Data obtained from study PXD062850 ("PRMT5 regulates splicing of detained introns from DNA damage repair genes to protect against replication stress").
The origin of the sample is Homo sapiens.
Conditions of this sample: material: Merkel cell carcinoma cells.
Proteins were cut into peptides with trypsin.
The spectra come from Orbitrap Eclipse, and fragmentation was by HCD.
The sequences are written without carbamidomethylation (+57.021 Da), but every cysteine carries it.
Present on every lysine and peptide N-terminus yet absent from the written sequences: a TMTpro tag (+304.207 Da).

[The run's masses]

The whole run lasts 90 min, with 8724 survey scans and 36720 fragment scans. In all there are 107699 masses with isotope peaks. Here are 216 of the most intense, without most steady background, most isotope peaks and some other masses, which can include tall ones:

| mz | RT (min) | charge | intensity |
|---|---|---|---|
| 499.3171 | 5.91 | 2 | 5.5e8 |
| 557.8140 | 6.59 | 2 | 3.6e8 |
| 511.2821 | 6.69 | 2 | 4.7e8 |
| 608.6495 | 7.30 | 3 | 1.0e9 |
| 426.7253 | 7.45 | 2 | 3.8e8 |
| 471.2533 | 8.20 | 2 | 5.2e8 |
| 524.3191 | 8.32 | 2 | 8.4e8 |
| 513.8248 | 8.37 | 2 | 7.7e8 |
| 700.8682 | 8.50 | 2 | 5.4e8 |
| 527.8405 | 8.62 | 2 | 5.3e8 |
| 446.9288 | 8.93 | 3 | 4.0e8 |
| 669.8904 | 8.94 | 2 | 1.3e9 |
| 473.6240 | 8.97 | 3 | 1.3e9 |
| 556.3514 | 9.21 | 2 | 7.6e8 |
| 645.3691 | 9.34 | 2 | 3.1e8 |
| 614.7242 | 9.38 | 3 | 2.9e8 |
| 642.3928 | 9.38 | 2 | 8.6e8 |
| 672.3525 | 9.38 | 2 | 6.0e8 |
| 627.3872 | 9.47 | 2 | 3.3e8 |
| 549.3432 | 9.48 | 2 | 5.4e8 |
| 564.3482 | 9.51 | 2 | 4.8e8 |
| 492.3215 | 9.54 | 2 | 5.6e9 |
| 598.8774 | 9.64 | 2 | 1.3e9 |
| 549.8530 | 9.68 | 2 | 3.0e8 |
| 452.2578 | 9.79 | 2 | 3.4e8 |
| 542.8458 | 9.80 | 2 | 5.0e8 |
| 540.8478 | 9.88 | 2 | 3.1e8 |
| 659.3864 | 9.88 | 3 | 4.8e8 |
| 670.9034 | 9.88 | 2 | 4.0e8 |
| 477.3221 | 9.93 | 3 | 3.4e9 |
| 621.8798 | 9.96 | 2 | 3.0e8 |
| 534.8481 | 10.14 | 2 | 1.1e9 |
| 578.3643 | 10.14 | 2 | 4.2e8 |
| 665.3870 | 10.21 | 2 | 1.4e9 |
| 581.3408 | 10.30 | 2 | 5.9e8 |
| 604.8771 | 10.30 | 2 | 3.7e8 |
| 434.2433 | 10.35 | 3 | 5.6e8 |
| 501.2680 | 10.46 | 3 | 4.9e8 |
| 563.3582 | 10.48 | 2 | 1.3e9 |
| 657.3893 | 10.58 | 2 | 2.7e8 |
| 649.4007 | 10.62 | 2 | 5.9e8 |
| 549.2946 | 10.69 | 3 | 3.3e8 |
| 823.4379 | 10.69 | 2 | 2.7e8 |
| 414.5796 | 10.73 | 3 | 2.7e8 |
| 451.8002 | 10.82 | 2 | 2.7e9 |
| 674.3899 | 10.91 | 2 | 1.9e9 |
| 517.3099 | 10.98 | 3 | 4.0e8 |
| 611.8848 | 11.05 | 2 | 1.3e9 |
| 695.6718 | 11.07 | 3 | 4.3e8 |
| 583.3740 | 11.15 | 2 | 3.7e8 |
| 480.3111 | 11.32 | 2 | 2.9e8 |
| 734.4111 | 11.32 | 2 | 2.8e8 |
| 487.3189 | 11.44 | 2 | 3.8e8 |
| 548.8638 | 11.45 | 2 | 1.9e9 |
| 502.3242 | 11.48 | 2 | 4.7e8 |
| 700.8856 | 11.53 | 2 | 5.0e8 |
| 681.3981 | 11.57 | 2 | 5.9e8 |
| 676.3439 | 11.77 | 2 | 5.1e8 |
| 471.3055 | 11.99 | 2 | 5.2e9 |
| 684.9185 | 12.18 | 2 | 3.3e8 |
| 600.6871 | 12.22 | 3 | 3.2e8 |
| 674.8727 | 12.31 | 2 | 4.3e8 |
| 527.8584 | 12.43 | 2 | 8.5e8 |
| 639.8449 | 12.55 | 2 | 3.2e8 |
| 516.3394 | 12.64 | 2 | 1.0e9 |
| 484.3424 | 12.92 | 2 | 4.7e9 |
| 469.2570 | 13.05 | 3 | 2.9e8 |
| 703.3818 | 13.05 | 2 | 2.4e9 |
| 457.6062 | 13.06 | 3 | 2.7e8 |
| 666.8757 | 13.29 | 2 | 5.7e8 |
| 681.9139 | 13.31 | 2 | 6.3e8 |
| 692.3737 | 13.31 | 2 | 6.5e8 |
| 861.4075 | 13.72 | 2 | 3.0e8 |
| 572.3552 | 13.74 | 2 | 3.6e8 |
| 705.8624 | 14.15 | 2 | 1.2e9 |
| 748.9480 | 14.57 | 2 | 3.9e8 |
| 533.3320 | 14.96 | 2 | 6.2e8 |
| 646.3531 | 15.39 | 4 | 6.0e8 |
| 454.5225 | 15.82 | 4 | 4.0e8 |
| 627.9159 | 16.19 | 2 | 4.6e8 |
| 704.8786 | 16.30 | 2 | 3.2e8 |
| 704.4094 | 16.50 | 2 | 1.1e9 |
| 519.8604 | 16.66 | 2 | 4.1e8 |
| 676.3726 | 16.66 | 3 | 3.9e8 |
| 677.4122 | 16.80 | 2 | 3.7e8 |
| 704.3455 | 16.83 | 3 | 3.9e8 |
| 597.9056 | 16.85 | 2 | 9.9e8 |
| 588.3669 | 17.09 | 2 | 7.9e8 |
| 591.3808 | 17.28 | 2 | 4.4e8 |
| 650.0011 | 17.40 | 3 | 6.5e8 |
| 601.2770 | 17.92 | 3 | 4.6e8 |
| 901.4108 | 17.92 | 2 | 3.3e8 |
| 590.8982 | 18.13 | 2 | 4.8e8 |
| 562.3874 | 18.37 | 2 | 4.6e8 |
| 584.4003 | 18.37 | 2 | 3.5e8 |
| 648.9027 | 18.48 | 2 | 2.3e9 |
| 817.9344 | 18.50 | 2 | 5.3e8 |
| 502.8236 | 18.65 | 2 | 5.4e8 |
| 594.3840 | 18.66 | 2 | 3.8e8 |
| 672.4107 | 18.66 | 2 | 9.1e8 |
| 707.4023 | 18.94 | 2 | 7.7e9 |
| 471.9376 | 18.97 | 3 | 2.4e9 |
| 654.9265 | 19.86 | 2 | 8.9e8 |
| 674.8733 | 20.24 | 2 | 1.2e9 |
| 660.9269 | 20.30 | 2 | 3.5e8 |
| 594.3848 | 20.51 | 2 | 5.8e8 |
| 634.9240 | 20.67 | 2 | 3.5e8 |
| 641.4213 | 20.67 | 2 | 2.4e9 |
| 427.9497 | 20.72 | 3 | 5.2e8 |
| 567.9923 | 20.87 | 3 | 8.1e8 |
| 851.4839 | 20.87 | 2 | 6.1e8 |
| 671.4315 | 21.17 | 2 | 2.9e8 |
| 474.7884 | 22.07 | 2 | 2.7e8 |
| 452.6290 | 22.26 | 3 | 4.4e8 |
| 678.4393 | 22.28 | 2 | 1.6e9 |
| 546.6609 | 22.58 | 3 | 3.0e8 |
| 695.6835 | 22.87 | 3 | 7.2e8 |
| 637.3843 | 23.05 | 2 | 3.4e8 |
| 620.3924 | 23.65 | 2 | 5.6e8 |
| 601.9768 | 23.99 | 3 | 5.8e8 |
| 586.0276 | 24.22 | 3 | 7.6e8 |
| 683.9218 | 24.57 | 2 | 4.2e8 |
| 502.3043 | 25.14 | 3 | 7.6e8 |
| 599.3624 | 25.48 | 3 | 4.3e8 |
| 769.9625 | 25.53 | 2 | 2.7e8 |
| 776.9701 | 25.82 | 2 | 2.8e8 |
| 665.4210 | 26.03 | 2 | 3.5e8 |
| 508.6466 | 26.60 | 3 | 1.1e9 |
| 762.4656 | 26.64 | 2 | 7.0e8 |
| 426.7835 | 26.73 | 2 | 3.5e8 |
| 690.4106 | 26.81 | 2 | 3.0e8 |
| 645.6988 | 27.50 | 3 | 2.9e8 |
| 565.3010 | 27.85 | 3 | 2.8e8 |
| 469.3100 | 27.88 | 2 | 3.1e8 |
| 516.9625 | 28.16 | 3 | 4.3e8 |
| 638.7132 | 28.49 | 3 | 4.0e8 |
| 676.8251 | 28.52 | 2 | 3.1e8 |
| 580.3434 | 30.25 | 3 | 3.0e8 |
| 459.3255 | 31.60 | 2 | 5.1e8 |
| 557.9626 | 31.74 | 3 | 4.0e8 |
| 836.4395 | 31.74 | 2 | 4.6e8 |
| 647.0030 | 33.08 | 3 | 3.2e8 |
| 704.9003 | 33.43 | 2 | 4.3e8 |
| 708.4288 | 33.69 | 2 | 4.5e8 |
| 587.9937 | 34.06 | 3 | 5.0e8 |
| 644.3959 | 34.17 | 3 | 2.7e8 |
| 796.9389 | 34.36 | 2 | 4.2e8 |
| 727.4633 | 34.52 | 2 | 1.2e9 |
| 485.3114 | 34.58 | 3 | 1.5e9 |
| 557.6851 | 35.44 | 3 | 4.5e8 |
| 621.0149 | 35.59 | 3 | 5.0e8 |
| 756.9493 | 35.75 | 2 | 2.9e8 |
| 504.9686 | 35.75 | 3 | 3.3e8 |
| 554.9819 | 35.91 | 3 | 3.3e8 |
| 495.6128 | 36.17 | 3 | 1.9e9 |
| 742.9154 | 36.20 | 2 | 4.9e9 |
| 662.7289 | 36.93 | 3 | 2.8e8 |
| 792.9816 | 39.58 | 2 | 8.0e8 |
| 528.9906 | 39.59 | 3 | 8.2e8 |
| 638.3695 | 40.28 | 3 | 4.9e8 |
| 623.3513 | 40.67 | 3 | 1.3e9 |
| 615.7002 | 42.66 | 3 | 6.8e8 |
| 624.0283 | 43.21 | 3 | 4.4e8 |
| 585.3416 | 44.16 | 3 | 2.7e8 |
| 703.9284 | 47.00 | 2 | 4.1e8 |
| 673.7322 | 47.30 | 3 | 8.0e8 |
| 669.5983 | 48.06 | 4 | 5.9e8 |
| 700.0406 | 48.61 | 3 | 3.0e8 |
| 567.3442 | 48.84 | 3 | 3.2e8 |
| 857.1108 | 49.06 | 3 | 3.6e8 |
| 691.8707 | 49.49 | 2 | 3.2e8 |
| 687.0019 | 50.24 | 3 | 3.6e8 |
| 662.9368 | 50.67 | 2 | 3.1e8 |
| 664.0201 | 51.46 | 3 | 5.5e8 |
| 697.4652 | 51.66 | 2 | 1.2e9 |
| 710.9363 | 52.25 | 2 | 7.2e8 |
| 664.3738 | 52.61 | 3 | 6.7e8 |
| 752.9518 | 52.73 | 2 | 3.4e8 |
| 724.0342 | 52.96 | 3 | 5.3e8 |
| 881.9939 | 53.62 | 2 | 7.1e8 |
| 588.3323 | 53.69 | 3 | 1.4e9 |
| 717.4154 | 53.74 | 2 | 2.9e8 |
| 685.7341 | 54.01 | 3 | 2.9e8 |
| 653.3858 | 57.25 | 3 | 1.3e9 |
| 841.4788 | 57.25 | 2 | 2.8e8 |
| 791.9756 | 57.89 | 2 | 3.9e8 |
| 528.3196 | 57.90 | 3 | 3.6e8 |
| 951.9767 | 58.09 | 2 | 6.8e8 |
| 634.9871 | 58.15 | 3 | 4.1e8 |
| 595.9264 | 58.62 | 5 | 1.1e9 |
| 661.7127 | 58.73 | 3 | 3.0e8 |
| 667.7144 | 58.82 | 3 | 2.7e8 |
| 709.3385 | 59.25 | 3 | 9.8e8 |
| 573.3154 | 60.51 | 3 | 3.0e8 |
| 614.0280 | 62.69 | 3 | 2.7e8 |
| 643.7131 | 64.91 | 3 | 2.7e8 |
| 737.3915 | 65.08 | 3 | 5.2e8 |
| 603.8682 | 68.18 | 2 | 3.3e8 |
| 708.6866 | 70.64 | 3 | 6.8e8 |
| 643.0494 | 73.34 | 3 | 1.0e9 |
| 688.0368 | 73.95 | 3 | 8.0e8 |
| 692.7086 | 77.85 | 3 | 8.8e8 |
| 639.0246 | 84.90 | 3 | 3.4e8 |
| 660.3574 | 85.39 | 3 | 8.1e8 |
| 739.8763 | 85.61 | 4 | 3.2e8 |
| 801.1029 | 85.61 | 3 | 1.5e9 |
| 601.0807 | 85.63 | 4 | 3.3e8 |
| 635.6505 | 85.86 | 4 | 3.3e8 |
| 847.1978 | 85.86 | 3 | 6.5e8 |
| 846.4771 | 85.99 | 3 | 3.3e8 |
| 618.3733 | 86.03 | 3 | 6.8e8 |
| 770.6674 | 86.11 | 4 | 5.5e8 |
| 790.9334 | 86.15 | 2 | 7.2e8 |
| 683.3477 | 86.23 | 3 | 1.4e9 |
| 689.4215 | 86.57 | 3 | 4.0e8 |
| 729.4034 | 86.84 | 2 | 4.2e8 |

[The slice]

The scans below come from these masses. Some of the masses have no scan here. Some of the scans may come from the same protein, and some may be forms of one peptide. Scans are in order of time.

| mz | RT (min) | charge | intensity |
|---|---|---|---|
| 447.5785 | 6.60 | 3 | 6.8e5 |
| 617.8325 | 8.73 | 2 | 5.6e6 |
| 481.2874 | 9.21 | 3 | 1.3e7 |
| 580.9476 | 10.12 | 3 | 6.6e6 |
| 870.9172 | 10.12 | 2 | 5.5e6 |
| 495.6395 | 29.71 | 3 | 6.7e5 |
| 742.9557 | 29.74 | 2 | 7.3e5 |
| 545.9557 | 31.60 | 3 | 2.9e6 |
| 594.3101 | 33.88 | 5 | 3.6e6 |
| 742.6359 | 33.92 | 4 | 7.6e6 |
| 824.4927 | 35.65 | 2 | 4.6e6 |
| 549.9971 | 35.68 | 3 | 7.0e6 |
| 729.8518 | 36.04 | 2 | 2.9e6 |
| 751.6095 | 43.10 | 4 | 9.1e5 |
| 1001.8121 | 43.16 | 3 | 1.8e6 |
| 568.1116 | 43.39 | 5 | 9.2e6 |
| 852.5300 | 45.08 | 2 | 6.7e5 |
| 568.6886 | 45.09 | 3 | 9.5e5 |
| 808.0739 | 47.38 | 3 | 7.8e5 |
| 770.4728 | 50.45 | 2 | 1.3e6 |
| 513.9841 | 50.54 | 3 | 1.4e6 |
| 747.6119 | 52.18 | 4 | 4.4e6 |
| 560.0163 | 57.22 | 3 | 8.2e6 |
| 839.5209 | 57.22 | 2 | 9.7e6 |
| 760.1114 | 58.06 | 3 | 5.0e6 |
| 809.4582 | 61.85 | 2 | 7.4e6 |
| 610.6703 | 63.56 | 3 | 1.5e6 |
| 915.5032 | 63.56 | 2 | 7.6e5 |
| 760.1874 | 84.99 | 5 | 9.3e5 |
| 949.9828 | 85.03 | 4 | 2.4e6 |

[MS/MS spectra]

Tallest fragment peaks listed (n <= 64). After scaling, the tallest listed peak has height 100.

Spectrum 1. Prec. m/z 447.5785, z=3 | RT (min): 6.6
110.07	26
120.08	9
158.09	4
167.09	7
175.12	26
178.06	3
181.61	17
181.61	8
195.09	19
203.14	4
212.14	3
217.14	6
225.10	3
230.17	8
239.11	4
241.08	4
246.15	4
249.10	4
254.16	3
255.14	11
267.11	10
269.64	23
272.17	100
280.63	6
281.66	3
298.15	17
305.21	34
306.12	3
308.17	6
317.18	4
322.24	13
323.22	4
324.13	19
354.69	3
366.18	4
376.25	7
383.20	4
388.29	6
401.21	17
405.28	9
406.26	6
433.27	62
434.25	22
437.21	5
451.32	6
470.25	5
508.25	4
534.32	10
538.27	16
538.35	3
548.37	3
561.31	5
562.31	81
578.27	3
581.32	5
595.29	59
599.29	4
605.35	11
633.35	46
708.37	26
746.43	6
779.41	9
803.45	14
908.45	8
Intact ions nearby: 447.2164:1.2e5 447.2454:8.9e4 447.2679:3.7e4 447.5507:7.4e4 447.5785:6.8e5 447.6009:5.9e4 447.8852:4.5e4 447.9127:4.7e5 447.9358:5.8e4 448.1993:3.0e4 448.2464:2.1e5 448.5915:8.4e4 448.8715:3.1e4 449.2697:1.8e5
Marked peaks: 110.07 imm. H | 158.09 y1-NH3 | 167.09 int GH-CO | 175.12 y1 | 195.09 int GH | 239.11 int HE-CO | 249.10 int HE-H2O | 254.16 y2-H2O | 255.14 y2-NH3 | 267.11 int HE | 269.64 y4++ | 272.17 y2 | 298.15 y5++ | 305.21 tag ion | 306.12 int GHE-H2O | 308.17 int LGH | 324.13 int GHE | 354.69 y6++ | 383.20 y3-H2O | 401.21 y3 | 405.28 a1 | 433.27 b1 | 437.21 int LGHE | 534.32 a2 | 538.27 y4 | 562.31 b2 | 578.27 y5-NH3 | 595.29 y5 | 605.35 a3 | 633.35 b3 | 708.37 y6 | 746.43 b4 | 779.41 y7 | 803.45 b5 | 908.45 y8
Best hit: QEALGHEPR
Estimated confidence: firm
Other possibilities: none

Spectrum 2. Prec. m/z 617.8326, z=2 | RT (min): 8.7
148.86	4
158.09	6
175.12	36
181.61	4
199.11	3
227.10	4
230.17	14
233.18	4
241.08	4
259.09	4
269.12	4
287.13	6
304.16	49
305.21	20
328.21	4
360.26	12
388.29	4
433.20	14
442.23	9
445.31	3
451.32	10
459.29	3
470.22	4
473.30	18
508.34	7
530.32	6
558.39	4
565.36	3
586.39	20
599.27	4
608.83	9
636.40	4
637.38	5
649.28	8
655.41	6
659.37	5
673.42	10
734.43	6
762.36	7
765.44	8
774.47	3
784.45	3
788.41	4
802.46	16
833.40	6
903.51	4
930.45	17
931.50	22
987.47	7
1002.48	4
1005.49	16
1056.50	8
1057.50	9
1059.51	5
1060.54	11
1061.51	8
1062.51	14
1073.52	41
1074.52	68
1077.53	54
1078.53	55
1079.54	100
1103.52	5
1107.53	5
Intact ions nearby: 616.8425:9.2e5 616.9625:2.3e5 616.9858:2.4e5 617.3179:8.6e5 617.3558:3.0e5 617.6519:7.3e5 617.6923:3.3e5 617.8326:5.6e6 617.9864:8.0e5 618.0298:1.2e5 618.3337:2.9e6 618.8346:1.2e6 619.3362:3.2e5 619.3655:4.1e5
Marked peaks: 158.09 y1-NH3 | 175.12 y1 | 287.13 y2-NH3 | 304.16 y2 | 305.21 tag ion | 433.20 y3 | 445.31 a2 | 473.30 b2 | 558.39 a3 | 586.39 b3 | 608.83 precursor-H2O++ | 649.28 y5 | 655.41 b4-H2O | 673.42 b4 | 762.36 y6 | 774.47 a5 | 784.45 b5-H2O | 802.46 b5 | 833.40 y7 | 903.51 a6 | 931.50 b6 | 1060.54 b7
Best hit: PALSEEER
Estimated confidence: firm
Other possibilities: none

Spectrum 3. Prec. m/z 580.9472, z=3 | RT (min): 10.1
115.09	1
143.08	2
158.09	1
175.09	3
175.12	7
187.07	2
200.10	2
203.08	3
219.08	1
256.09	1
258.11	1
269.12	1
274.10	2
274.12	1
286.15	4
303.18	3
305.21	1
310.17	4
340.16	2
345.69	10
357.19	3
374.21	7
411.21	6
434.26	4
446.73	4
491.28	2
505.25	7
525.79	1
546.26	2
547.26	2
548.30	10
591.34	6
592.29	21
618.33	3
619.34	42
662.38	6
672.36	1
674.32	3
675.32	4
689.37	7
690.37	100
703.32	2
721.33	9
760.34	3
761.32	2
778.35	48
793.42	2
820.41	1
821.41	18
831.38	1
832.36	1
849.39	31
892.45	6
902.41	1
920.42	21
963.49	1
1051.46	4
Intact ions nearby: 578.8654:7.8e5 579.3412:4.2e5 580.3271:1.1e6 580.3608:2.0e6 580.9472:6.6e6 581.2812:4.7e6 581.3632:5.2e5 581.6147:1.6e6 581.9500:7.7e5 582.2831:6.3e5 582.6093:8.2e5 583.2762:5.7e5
Marked peaks: 115.09 int AA-CO | 143.08 int AA | 158.09 y1-NH3 | 175.09 int AM-CO | 175.12 y1 | 187.07 int GE | 200.10 int AQ | 203.08 int AM | 219.08 int SM | 256.09 int GES-H2O | 258.11 int AGE | 274.10 int GES | 274.12 int AAM | 286.15 y2-NH3 | 303.18 y2 | 305.21 tag ion | 357.19 y3-NH3 | 374.21 y3 | 434.26 b1 | 491.28 b2 | 505.25 y4 | 548.30 b3 | 591.34 a4 | 592.29 y5 | 619.34 b4 | 662.38 a5 | 672.36 b5-H2O | 690.37 b5 | 703.32 y6-H2O | 721.33 y6 | 760.34 y7-H2O | 761.32 y7-NH3 | 778.35 y7 | 793.42 a6 | 821.41 b6 | 831.38 y8-H2O | 832.36 y8-NH3 | 849.39 y8 | 892.45 b7 | 902.41 y9-H2O | 920.42 y9 | 963.49 b8 | 1051.46 y10
Best hit: EGGAAMAAGESMAQR
Estimated confidence: firm
Other possibilities: none

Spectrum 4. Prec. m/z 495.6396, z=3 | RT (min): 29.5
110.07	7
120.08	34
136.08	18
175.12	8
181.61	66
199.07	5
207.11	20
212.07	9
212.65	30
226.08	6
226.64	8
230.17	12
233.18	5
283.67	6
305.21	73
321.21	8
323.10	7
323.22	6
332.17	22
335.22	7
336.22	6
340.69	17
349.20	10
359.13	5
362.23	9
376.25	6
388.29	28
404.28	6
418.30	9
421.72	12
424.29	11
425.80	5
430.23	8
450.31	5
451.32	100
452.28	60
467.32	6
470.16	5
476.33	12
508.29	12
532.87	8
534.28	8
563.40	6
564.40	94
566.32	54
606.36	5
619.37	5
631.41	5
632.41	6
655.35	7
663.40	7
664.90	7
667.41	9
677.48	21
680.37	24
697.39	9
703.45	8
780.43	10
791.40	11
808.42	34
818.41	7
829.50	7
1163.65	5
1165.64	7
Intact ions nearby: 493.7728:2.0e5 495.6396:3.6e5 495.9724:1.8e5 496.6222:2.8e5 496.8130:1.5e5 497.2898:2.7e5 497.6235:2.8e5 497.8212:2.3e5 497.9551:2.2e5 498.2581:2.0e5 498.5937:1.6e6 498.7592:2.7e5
Marked peaks: 120.08 imm. F | 305.21 tag ion | 424.29 a1 | 451.32 y1 | 452.28 b1 | 564.40 y2 | 566.32 b2 | 677.48 y3 | 680.37 b3 | 780.43 a4 | 791.40 b4-NH3 | 808.42 b4
Best hit: FNNQILK
Estimated confidence: firm
Other possibilities: none

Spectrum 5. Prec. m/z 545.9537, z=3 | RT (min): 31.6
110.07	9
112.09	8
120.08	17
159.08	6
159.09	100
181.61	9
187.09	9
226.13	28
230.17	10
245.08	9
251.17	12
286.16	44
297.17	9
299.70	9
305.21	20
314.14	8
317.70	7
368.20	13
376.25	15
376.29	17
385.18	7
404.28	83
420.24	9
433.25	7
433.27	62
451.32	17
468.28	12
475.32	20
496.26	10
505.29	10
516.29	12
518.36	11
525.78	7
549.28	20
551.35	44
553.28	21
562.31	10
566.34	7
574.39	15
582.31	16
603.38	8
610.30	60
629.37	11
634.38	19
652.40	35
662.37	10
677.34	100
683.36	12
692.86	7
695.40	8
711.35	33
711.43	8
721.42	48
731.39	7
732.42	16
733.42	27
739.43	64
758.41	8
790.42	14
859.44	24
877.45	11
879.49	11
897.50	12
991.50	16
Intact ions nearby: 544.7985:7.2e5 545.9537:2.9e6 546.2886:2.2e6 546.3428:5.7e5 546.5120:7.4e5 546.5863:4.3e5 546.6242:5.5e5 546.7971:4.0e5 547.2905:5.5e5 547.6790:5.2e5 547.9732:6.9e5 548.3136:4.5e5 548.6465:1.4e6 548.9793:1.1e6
Marked peaks: 112.09 imm. R-NH3 | 305.21 tag ion | 420.24 b1 | 516.29 y4 | 549.28 b2 | 629.37 y5 | 662.37 b3 | 731.39 b4-H2O | 758.41 y6
Best hit: DELSEEINNLR
Estimated confidence: good
Other possibilities: none

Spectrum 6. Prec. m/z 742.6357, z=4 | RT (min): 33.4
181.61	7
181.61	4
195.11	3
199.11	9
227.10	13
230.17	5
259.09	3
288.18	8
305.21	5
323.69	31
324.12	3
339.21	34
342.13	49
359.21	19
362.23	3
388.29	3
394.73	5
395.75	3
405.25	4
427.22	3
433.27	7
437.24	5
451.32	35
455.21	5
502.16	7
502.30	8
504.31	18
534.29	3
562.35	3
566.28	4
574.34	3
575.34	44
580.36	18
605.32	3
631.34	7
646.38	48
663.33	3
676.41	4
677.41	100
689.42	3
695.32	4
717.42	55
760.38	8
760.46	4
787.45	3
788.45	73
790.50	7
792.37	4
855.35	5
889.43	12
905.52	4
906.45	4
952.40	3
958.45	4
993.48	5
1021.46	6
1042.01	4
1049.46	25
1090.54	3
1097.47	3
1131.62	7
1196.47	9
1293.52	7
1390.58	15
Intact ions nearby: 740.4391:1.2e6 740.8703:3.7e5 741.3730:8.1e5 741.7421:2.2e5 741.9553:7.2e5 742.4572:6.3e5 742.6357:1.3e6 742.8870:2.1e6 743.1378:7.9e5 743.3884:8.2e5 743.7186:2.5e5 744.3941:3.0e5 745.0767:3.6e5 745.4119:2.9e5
Marked peaks: 195.11 int PP | 199.11 int PE-CO | 227.10 int PE | 259.09 int EE | 305.21 tag ion | 324.12 int PED-H2O | 339.21 y3++ | 342.13 int PED | 362.23 b1 | 395.75 y4++ | 405.25 int PPPI | 433.27 b2 | 437.24 int PPIE | 451.32 y1 | 455.21 int PEDL | 502.16 int CPED | 502.30 int PPPPI | 504.31 b3 | 534.29 int PPPIE | 562.35 y2-H2O | 566.28 int PPIEE | 575.34 b4 | 580.36 y2 | 631.34 int PPPPIE | 646.38 b5 | 663.33 int PPPIEE | 677.41 y3 | 689.42 a6 | 695.32 int PPIEEE | 717.42 b6 | 760.46 a7 | 788.45 b7 | 790.50 y4 | 905.52 y5 | 993.48 y14++ | 1042.01 y15++ | 1090.54 y16++ | 1131.62 y7
Best hit: GAAAAAAPPPPIEEECPEDLPEK
Estimated confidence: firm
Other possibilities: none

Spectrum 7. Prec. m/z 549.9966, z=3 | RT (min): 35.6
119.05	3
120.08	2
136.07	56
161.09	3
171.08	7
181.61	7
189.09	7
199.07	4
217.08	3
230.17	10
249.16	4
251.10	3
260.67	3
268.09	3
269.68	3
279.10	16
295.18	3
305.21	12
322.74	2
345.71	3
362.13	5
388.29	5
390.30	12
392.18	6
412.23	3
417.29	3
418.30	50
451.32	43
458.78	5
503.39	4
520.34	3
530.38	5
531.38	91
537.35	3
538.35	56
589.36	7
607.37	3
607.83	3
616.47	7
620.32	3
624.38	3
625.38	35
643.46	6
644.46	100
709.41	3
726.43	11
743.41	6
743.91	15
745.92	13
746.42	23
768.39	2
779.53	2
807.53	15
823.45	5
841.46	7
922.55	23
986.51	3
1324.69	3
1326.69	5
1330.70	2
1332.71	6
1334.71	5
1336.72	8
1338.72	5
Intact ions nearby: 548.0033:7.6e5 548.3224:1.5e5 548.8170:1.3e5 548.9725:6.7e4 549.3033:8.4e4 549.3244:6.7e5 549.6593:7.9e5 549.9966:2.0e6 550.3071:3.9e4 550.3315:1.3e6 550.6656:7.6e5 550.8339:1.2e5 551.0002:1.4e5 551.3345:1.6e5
Marked peaks: 136.07 imm. Y | 161.09 int TS-CO | 171.08 int TS-H2O | 189.09 int TS | 199.07 int DT-H2O | 217.08 int DT | 251.10 int YD-CO | 260.67 y2-H2O++ | 269.68 y2++ | 279.10 int YD | 305.21 tag ion | 390.30 a1 | 392.18 int LYD | 412.23 y5-H2O++ | 418.30 b1 | 451.32 y1 | 503.39 a2 | 520.34 y2-H2O | 531.38 b2 | 538.35 y2 | 607.37 y3-H2O | 616.47 a3 | 625.38 y3 | 644.46 b3 | 709.41 y4-NH3 | 726.43 y4 | 779.53 a4 | 807.53 b4 | 823.45 y5-H2O | 841.46 y5 | 922.55 b5 | 986.51 y6-H2O
Best hit: IILYDTSSK
Estimated confidence: firm
Other possibilities: none

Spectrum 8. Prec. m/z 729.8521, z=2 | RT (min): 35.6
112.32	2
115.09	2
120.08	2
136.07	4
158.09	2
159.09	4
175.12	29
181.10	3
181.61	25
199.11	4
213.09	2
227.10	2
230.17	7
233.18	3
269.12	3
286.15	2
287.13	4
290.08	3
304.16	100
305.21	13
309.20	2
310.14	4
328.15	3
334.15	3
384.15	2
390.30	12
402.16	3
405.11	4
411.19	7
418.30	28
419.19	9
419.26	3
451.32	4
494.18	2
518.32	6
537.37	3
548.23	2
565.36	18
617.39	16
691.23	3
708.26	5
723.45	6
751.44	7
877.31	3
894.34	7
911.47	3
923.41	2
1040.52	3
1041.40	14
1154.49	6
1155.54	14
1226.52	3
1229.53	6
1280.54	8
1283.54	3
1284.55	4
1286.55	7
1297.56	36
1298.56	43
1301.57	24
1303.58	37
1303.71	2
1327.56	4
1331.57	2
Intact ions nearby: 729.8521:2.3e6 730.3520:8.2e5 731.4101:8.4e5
Marked peaks: 120.08 imm. F | 158.09 y1-NH3 | 159.09 imm. W | 175.12 y1 | 286.15 y2-H2O | 287.13 y2-NH3 | 290.08 int CE | 304.16 y2 | 305.21 tag ion | 334.15 int FW | 390.30 a1 | 402.16 y3-NH3 | 405.11 int CED | 418.30 b1 | 419.19 y3 | 494.18 int FWC | 537.37 a2 | 548.23 y4 | 565.36 b2 | 691.23 y5-NH3 | 708.26 y5 | 723.45 a3 | 751.44 b3 | 877.31 y6-NH3 | 894.34 y6 | 911.47 b4 | 1040.52 b5 | 1041.40 y7 | 1155.54 b6
Best hit: LFWCEDER
Estimated confidence: firm
Other possibilities: none

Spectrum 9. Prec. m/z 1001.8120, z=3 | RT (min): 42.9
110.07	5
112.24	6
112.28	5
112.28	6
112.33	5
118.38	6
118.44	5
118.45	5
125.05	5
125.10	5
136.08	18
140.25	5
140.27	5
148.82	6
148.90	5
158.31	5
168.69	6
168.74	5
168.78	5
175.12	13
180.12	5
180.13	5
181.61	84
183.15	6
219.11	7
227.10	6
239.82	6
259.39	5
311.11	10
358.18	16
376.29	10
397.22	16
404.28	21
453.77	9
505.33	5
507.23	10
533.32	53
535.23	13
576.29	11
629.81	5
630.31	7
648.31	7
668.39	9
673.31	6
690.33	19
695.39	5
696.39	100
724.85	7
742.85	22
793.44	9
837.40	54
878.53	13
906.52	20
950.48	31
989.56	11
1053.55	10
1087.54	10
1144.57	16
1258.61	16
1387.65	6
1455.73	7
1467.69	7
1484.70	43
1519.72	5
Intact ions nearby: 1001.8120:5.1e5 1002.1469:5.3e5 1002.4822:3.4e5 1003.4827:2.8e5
Marked peaks: 110.07 imm. H | 136.08 imm. Y | 175.12 y1 | 227.10 int PE | 311.11 int M(ox)Y | 358.18 int PIM(ox) | 376.29 a1 | 404.28 b1 | 505.33 a2 | 533.32 b2 | 535.23 int PENGH | 576.29 y4 | 629.81 y10++ | 630.31 y10++ 13C | 648.31 int PENGHI | 668.39 a3 | 673.31 y5-NH3 | 690.33 y5 | 696.39 b3 | 742.85 y12++ | 793.44 b4 | 837.40 y6 | 878.53 a5 | 906.52 b5 | 950.48 y7 | 989.56 b6-CH4SO | 1053.55 b6 | 1087.54 y8 | 1144.57 y9 | 1258.61 y10 | 1387.65 y11 | 1455.73 b10-CH4SO | 1467.69 y12-NH3 | 1484.70 y12 | 1519.72 b10
Best hit: VEYPIM(ox)YSTDPENGHIFNCIQR
Estimated confidence: firm
Other possibilities: none

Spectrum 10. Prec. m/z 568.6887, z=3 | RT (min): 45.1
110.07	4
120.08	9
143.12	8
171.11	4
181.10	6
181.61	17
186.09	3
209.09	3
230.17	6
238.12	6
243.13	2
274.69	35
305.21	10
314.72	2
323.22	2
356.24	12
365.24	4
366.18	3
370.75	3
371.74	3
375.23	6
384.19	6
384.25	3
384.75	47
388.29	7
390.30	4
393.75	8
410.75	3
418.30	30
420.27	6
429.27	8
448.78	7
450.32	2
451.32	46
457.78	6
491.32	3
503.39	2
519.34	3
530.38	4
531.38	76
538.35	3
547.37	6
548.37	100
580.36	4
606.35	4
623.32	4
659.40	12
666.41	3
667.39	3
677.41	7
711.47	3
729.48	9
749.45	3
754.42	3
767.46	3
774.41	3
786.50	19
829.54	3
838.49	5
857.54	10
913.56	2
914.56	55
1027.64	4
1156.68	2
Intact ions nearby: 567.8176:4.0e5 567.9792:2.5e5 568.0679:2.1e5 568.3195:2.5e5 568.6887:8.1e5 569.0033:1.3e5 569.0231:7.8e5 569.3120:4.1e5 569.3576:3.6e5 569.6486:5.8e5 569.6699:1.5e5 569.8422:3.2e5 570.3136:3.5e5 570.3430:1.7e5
Marked peaks: 143.12 int GL-CO | 171.11 int GL | 186.09 int GAG | 243.13 int LE | 274.69 y2++ | 305.21 tag ion | 384.19 int PTGAG | 390.30 a1 | 418.30 b1 | 451.32 y1 | 503.39 a2 | 531.38 b2 | 548.37 y2 | 659.40 y3-H2O | 677.41 y3 | 711.47 b4-H2O | 729.48 b4 | 786.50 b5 | 829.54 a6 | 857.54 b6 | 914.56 b7 | 1027.64 b8 | 1156.68 b9
Best hit: LLPTGAGLEPK
Estimated confidence: firm
Other possibilities: none

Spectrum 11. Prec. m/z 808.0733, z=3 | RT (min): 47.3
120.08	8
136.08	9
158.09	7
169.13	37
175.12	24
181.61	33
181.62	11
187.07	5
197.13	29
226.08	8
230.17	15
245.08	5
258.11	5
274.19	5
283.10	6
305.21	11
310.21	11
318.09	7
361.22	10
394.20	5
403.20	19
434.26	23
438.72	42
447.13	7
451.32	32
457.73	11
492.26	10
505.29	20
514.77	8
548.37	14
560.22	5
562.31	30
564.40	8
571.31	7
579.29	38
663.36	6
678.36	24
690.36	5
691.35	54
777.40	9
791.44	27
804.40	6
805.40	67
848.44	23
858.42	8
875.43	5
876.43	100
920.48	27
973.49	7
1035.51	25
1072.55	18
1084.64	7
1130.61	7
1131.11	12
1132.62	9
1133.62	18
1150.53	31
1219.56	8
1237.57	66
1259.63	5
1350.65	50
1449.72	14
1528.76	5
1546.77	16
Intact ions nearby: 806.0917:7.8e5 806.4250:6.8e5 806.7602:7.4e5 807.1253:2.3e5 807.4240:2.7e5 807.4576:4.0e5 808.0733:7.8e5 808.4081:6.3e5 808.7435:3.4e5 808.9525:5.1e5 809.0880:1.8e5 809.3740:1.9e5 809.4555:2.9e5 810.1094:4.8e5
Marked peaks: 158.09 y1-NH3 | 169.13 int PV-CO | 175.12 y1 | 187.07 int GE | 197.13 int PV | 245.08 int DE | 258.11 int AGE | 274.19 y2 | 305.21 tag ion | 310.21 int PVL | 318.09 int SDD | 361.22 y3 | 434.26 b1 | 447.13 int SDDE | 492.26 y4 | 505.29 b2 | 562.31 b3 | 579.29 y5 | 663.36 a4 | 678.36 y6 | 691.35 b4 | 777.40 a5 | 791.44 y7 | 805.40 b5 | 848.44 a6 | 858.42 b6-H2O | 876.43 b6 | 920.48 y8 | 973.49 b7 | 1035.51 y9 | 1072.55 b8 | 1150.53 y10 | 1219.56 y11-H2O | 1237.57 y11 | 1350.65 y12 | 1449.72 y13 | 1528.76 y14-H2O | 1546.77 y14
Best hit: EAGENAPVLSDDELVSMSVR
Estimated confidence: firm
Other possibilities: none

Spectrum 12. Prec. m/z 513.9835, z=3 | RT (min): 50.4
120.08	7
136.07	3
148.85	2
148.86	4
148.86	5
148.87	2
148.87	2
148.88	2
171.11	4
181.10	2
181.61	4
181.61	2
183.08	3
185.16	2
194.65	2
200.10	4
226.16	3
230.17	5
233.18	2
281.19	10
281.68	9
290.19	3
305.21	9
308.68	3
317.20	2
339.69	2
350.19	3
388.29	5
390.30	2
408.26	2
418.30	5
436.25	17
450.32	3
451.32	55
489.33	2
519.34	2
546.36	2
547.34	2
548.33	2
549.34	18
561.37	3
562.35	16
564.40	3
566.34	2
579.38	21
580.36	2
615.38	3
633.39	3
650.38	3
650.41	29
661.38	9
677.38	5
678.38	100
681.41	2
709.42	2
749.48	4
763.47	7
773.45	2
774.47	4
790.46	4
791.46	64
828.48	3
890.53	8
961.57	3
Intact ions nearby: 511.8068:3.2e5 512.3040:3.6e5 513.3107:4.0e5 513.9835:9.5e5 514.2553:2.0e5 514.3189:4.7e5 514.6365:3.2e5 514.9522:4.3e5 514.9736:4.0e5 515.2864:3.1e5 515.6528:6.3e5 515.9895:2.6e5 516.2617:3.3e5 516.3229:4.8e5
Marked peaks: 171.11 int VA | 200.10 int AQ | 226.16 y1++ | 281.68 y2-NH3++ | 290.19 y2++ | 305.21 tag ion | 317.20 y3-NH3++ | 408.26 a1 | 436.25 b1 | 451.32 y1 | 549.34 b2 | 561.37 y2-H2O | 562.35 y2-NH3 | 579.38 y2 | 633.39 y3-NH3 | 650.38 a3 | 650.41 y3 | 678.38 b3 | 749.48 y4 | 763.47 a4 | 773.45 b4-H2O | 791.46 b4 | 890.53 b5 | 961.57 b6
Best hit: MLELVAQK
Estimated confidence: firm
Other possibilities: none

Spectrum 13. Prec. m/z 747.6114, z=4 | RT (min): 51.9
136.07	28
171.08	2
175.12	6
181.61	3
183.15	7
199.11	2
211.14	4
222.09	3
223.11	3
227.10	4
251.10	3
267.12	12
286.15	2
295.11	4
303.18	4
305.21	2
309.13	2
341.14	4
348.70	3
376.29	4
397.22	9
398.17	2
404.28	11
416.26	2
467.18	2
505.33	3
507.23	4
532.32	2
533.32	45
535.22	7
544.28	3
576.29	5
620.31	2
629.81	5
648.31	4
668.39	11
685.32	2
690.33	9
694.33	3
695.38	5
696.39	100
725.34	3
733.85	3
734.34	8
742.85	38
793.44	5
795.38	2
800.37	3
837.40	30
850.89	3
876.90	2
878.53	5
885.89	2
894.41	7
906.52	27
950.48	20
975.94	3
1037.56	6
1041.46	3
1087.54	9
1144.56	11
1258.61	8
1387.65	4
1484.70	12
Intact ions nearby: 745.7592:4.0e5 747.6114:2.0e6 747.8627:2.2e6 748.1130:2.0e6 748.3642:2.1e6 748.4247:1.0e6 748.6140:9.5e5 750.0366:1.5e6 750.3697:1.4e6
Compared with scan 9, this peptide measures about 16.00 Da lighter. The peaks in common include that scan's y7, y8, y9, y10, y10++, y11, y12 and y12++. Moved by the same mass: scan 9's b6 to 1037.56.
Marked peaks: 136.07 imm. Y | 175.12 y1 | 183.15 int PI-CO | 199.11 int PE-CO | 211.14 int PI | 223.11 int YS-CO | 227.10 int PE | 251.10 int YS | 267.12 int MY-CO | 286.15 y2-NH3 | 295.11 int MY | 303.18 y2 | 305.21 tag ion | 309.13 int NGH | 341.14 int PEN | 376.29 a1 | 398.17 int PENG | 404.28 b1 | 416.26 y3 | 467.18 int YSTD | 505.33 a2 | 533.32 b2 | 535.22 int PENGH | 544.28 y8++ | 576.29 y4 | 629.81 y10++ | 648.31 int PENGHI | 668.39 a3 | 685.32 y11-H2O++ | 690.33 y5 | 694.33 y11++ | 696.39 b3 | 733.85 y12-H2O++ | 734.34 y12-NH3++ | 742.85 y12++ | 793.44 b4 | 800.37 y13++ | 837.40 y6 | 850.89 y14++ | 878.53 a5 | 885.89 y15-NH3++ | 894.41 y15++ | 906.52 b5 | 950.48 y7 | 975.94 y16++ | 1037.56 b6 | 1041.46 y17++ | 1087.54 y8 | 1144.56 y9 | 1258.61 y10 | 1387.65 y11 | 1484.70 y12
Best hit: VEYPIMYSTDPENGHIFNCIQR
Estimated confidence: firm
Other possibilities: none

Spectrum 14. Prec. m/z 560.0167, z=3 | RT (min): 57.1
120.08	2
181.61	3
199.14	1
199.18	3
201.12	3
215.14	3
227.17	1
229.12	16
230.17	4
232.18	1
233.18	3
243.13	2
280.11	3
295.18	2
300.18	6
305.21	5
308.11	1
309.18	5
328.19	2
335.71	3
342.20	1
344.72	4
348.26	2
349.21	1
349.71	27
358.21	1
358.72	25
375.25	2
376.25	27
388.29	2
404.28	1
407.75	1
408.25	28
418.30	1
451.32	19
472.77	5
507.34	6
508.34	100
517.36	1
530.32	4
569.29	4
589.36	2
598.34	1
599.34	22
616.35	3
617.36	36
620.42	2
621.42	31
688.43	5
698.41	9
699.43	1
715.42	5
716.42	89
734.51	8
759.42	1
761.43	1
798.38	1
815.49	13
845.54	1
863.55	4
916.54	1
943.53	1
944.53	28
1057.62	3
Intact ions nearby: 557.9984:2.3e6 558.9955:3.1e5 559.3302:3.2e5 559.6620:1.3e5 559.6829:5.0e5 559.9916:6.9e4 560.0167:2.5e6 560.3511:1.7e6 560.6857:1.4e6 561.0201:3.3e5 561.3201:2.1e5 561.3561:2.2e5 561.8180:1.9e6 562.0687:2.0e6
Marked peaks: 199.14 int VV | 199.18 int LL-CO | 201.12 int VE-CO | 215.14 int EL-CO | 227.17 int LL | 229.12 int VE | 243.13 int EL | 305.21 tag ion | 328.19 int VVE | 342.20 int VEL | 348.26 a1 | 376.25 b1 | 451.32 y1 | 508.34 y2 | 530.32 b3 | 569.29 int PGSVVE | 589.36 a4 | 599.34 b4-H2O | 617.36 b4 | 621.42 y3 | 688.43 a5 | 698.41 b5-H2O | 716.42 b5 | 734.51 y4 | 815.49 b6 | 845.54 y5-H2O | 863.55 y5 | 916.54 a7 | 944.53 b7 | 1057.62 b8
Best hit: APGSVVELLGK
Estimated confidence: firm
Other possibilities: none

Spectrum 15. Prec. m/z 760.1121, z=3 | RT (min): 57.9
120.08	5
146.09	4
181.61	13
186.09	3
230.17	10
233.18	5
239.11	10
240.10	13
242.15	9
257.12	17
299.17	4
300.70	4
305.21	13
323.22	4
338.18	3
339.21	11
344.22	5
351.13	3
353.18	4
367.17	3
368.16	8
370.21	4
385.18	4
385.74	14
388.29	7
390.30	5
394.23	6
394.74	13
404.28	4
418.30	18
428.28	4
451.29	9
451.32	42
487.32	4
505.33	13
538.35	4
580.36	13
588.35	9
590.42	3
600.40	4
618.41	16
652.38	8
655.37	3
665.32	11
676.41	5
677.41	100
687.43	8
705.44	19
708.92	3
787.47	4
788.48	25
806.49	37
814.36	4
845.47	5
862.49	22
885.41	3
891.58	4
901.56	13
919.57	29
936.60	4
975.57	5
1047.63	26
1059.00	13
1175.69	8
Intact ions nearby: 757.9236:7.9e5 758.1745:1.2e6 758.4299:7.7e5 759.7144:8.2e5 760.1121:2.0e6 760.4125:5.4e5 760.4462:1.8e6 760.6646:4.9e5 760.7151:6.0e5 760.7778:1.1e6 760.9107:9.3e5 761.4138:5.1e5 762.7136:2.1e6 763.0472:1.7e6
Marked peaks: 186.09 int GQ | 242.15 int LQ | 257.12 int QQ | 299.17 int QLG | 305.21 tag ion | 339.21 y3++ | 370.21 int LQQ | 385.18 int QQQ | 390.30 a1 | 394.23 y4-H2O++ | 418.30 b1 | 451.32 y1 | 487.32 b2-H2O | 505.33 b2 | 580.36 y2 | 590.42 a3 | 600.40 b3-H2O | 618.41 b3 | 677.41 y3 | 687.43 b4-H2O | 705.44 b4 | 787.47 y4-H2O | 788.48 b5-H2O | 806.49 b5 | 845.47 y5-NH3 | 862.49 y5 | 891.58 a6 | 901.56 b6-H2O | 919.57 b6 | 975.57 y6 | 1047.63 b7 | 1175.69 b8
Best hit: ISLSTLQQQLGQPEK
Estimated confidence: firm
Other possibilities: none

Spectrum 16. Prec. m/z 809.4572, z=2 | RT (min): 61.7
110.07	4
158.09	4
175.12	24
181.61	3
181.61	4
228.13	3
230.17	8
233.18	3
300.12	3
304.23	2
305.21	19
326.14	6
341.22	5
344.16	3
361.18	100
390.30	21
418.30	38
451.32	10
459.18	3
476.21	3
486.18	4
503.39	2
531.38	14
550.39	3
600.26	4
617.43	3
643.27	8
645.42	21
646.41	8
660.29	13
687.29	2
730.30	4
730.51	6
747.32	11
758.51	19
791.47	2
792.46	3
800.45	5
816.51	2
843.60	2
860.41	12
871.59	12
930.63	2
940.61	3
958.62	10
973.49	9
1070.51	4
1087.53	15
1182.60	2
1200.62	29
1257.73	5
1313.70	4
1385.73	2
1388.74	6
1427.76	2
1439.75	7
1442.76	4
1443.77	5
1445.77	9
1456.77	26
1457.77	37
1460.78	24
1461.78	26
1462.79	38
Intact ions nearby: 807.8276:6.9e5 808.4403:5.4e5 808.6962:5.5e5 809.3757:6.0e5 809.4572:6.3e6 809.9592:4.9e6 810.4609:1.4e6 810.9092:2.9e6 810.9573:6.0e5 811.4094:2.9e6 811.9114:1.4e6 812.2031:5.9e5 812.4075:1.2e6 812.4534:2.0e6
Marked peaks: 158.09 y1-NH3 | 175.12 y1 | 228.13 int LN | 300.12 int PSD | 305.21 tag ion | 341.22 int LNL | 344.16 y3-NH3 | 361.18 y3 | 390.30 a1 | 418.30 b1 | 459.18 y4-NH3 | 476.21 y4 | 486.18 int PSDGE | 503.39 a2 | 531.38 b2 | 617.43 a3 | 643.27 y6-NH3 | 645.42 b3 | 660.29 y6 | 730.30 y7-NH3 | 730.51 a4 | 747.32 y7 | 758.51 b4 | 800.45 precursor-H2O++ | 843.60 a5 | 860.41 y8 | 871.59 b5 | 930.63 a6 | 940.61 b6-H2O | 958.62 b6 | 973.49 y9 | 1070.51 y10-NH3 | 1087.53 y10 | 1182.60 y11-H2O | 1200.62 y11 | 1257.73 b9
Best hit: ILNLLSPSDGER
Estimated confidence: firm
Other possibilities: none

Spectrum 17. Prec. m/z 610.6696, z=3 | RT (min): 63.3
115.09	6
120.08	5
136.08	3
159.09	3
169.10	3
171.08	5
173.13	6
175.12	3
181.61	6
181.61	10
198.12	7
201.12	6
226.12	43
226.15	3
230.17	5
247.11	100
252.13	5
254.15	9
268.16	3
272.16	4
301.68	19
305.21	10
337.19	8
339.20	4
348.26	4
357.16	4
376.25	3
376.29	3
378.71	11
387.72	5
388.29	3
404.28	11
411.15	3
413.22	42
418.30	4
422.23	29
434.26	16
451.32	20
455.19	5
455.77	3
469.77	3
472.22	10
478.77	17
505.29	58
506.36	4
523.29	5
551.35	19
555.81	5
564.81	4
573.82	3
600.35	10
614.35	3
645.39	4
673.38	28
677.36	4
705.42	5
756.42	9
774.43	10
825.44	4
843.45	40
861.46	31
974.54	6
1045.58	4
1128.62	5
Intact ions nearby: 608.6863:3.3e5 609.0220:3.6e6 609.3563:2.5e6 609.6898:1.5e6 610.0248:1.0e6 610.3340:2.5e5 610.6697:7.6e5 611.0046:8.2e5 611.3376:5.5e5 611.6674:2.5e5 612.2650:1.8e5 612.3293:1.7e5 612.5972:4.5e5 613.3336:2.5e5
Marked peaks: 169.10 int AP | 173.13 int SI-CO | 198.12 int PQ-CO | 201.12 int SI | 226.12 int PQ | 247.11 y2 | 254.15 int SIA-H2O | 272.16 int SIA | 305.21 tag ion | 339.20 int LPQ | 357.16 y3-H2O | 434.26 b1 | 455.19 y4-NH3 | 472.22 y4 | 505.29 b2 | 645.39 a4 | 673.38 b4 | 756.42 b5-H2O | 774.43 b5 | 843.45 b6-H2O | 861.46 b6 | 974.54 b7 | 1045.58 b8 | 1128.62 b9-H2O
Best hit: EAPATSIATVLPQPM
Estimated confidence: firm
Other possibilities: none

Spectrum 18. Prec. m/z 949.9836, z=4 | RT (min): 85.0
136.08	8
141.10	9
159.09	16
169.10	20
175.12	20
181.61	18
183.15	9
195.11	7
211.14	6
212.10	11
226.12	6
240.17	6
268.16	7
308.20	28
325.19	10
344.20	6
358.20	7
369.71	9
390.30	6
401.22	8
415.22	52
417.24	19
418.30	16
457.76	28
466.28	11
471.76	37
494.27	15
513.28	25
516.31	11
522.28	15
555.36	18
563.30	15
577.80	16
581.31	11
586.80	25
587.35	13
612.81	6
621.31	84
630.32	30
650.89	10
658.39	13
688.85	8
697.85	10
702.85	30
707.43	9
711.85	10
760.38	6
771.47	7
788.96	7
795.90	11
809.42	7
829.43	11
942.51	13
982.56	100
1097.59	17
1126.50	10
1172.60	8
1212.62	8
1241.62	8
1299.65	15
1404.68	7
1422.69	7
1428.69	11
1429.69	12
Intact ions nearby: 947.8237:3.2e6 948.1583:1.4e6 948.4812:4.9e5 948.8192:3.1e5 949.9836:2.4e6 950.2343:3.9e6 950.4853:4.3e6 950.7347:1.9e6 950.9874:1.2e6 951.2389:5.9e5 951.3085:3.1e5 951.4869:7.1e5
Marked peaks: 136.08 imm. Y | 141.10 int PA-CO | 159.09 imm. W | 169.10 int PA | 175.12 y1 | 183.15 int PI-CO | 195.11 int PP | 211.14 int PI | 212.10 int PN | 268.16 int PAV | 308.20 int PPI | 325.19 int PNL | 358.20 b3++ | 390.30 a1 | 415.22 b4++ | 417.24 y3 | 418.30 b1 | 471.76 b5++ | 494.27 int PPIW | 513.28 b6-H2O++ | 516.31 y4 | 522.28 b6++ | 555.36 b2 | 577.80 b7-H2O++ | 581.31 int PPIWS | 586.80 b7++ | 587.35 y5 | 621.31 b8-H2O++ | 630.32 b8++ | 658.39 y6 | 702.85 b9-H2O++ | 711.85 b9++ | 760.38 b10++ | 771.47 y7 | 795.90 b11++ | 829.43 b4 | 942.51 b5 | 982.56 y9 | 1097.59 y10 | 1172.60 b7 | 1212.62 y11 | 1241.62 b8-H2O | 1299.65 y12 | 1404.68 b9-H2O | 1422.69 b9 | 1428.69 y13 | 1429.69 y13 13C
Best hit: IHCNITESYPAVPPIWSVESDDPNLAAVLER
Estimated confidence: firm
Other possibilities: none

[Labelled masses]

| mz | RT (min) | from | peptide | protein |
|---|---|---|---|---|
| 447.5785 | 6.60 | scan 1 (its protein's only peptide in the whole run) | QEALGHEPR | RBM45 (rests on one peptide) |
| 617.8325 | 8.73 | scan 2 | PALSEEER | UBXN1 |
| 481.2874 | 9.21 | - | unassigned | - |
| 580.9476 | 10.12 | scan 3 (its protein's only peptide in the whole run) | EGGAAMAAGESMAQR | REXO2 (rests on one peptide) |
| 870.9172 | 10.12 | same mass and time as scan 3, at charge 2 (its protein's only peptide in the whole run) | EGGAAMAAGESMAQR | REXO2 (rests on one peptide) |
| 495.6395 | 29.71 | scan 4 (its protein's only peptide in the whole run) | FNNQILK | MMP16 (rests on one peptide) |
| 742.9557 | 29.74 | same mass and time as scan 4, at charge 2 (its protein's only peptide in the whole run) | FNNQILK | MMP16 (rests on one peptide) |
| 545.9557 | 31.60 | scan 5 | DELSEEINNLR | PEG10 |
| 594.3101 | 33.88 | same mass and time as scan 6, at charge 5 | GAAAAAAPPPPIEEECPEDLPEK | PEG10 |
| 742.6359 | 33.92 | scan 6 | GAAAAAAPPPPIEEECPEDLPEK | PEG10 |
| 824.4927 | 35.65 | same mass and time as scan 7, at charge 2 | IILYDTSSK | NEDD1 |
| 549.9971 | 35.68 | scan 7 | IILYDTSSK | NEDD1 |
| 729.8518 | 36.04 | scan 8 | LFWCEDER | FARS2 |
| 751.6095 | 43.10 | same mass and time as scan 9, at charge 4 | VEYPIM(ox)YSTDPENGHIFNCIQR | MGST3 |
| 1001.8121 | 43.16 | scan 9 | VEYPIM(ox)YSTDPENGHIFNCIQR | MGST3 |
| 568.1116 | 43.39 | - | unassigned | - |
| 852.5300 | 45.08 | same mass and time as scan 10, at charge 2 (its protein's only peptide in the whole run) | LLPTGAGLEPK | SLC4A2 (rests on one peptide) |
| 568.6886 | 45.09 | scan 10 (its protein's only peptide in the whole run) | LLPTGAGLEPK | SLC4A2 (rests on one peptide) |
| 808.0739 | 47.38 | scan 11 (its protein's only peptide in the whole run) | EAGENAPVLSDDELVSMSVR | MAFK (rests on one peptide) |
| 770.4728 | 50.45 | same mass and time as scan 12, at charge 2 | MLELVAQK | UBXN1 |
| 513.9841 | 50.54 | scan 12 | MLELVAQK | UBXN1 |
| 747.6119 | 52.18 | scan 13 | VEYPIMYSTDPENGHIFNCIQR | MGST3 |
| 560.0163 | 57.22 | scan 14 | APGSVVELLGK | FARS2 |
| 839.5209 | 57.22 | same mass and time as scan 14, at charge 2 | APGSVVELLGK | FARS2 |
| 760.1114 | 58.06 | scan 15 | ISLSTLQQQLGQPEK | GTF3C3 |
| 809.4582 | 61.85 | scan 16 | ILNLLSPSDGER | GTF3C3 |
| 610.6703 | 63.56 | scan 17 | EAPATSIATVLPQPM | NEDD1 |
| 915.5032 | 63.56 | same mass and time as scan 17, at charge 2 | EAPATSIATVLPQPM | NEDD1 |
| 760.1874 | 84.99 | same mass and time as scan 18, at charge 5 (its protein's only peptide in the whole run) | IHCNITESYPAVPPIWSVESDDPNLAAVLER | UBE2Q1 (rests on one peptide) |
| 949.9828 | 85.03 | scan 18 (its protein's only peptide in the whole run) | IHCNITESYPAVPPIWSVESDDPNLAAVLER | UBE2Q1 (rests on one peptide) |

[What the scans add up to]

- Scans 2 and 12: 2 peptides of UBX domain-containing protein 1 (UBXN1, Q04323). These scans cover residues 84-91 and 98-105 of its 297 residues.
- Scans 5 and 6: 2 peptides of Retrotransposon-derived protein PEG10 (PEG10, Q86TG7). These scans cover residues 7-17 and 63-85 of its 708 residues.
- Scans 7 and 17: 2 peptides of Protein NEDD1 (NEDD1, Q8NHV4). These scans cover residues 231-239 and 343-357 of its 660 residues.
- Scans 8 and 14: 2 peptides of Phenylalanine--tRNA ligase, mitochondrial (FARS2, O95363). These scans cover residues 46-56 and 331-338 of its 451 residues.
- Scans 15 and 16: 2 peptides of General transcription factor 3C polypeptide 3 (GTF3C3, Q9Y5Q9). These scans cover residues 277-288 and 494-508 of its 886 residues.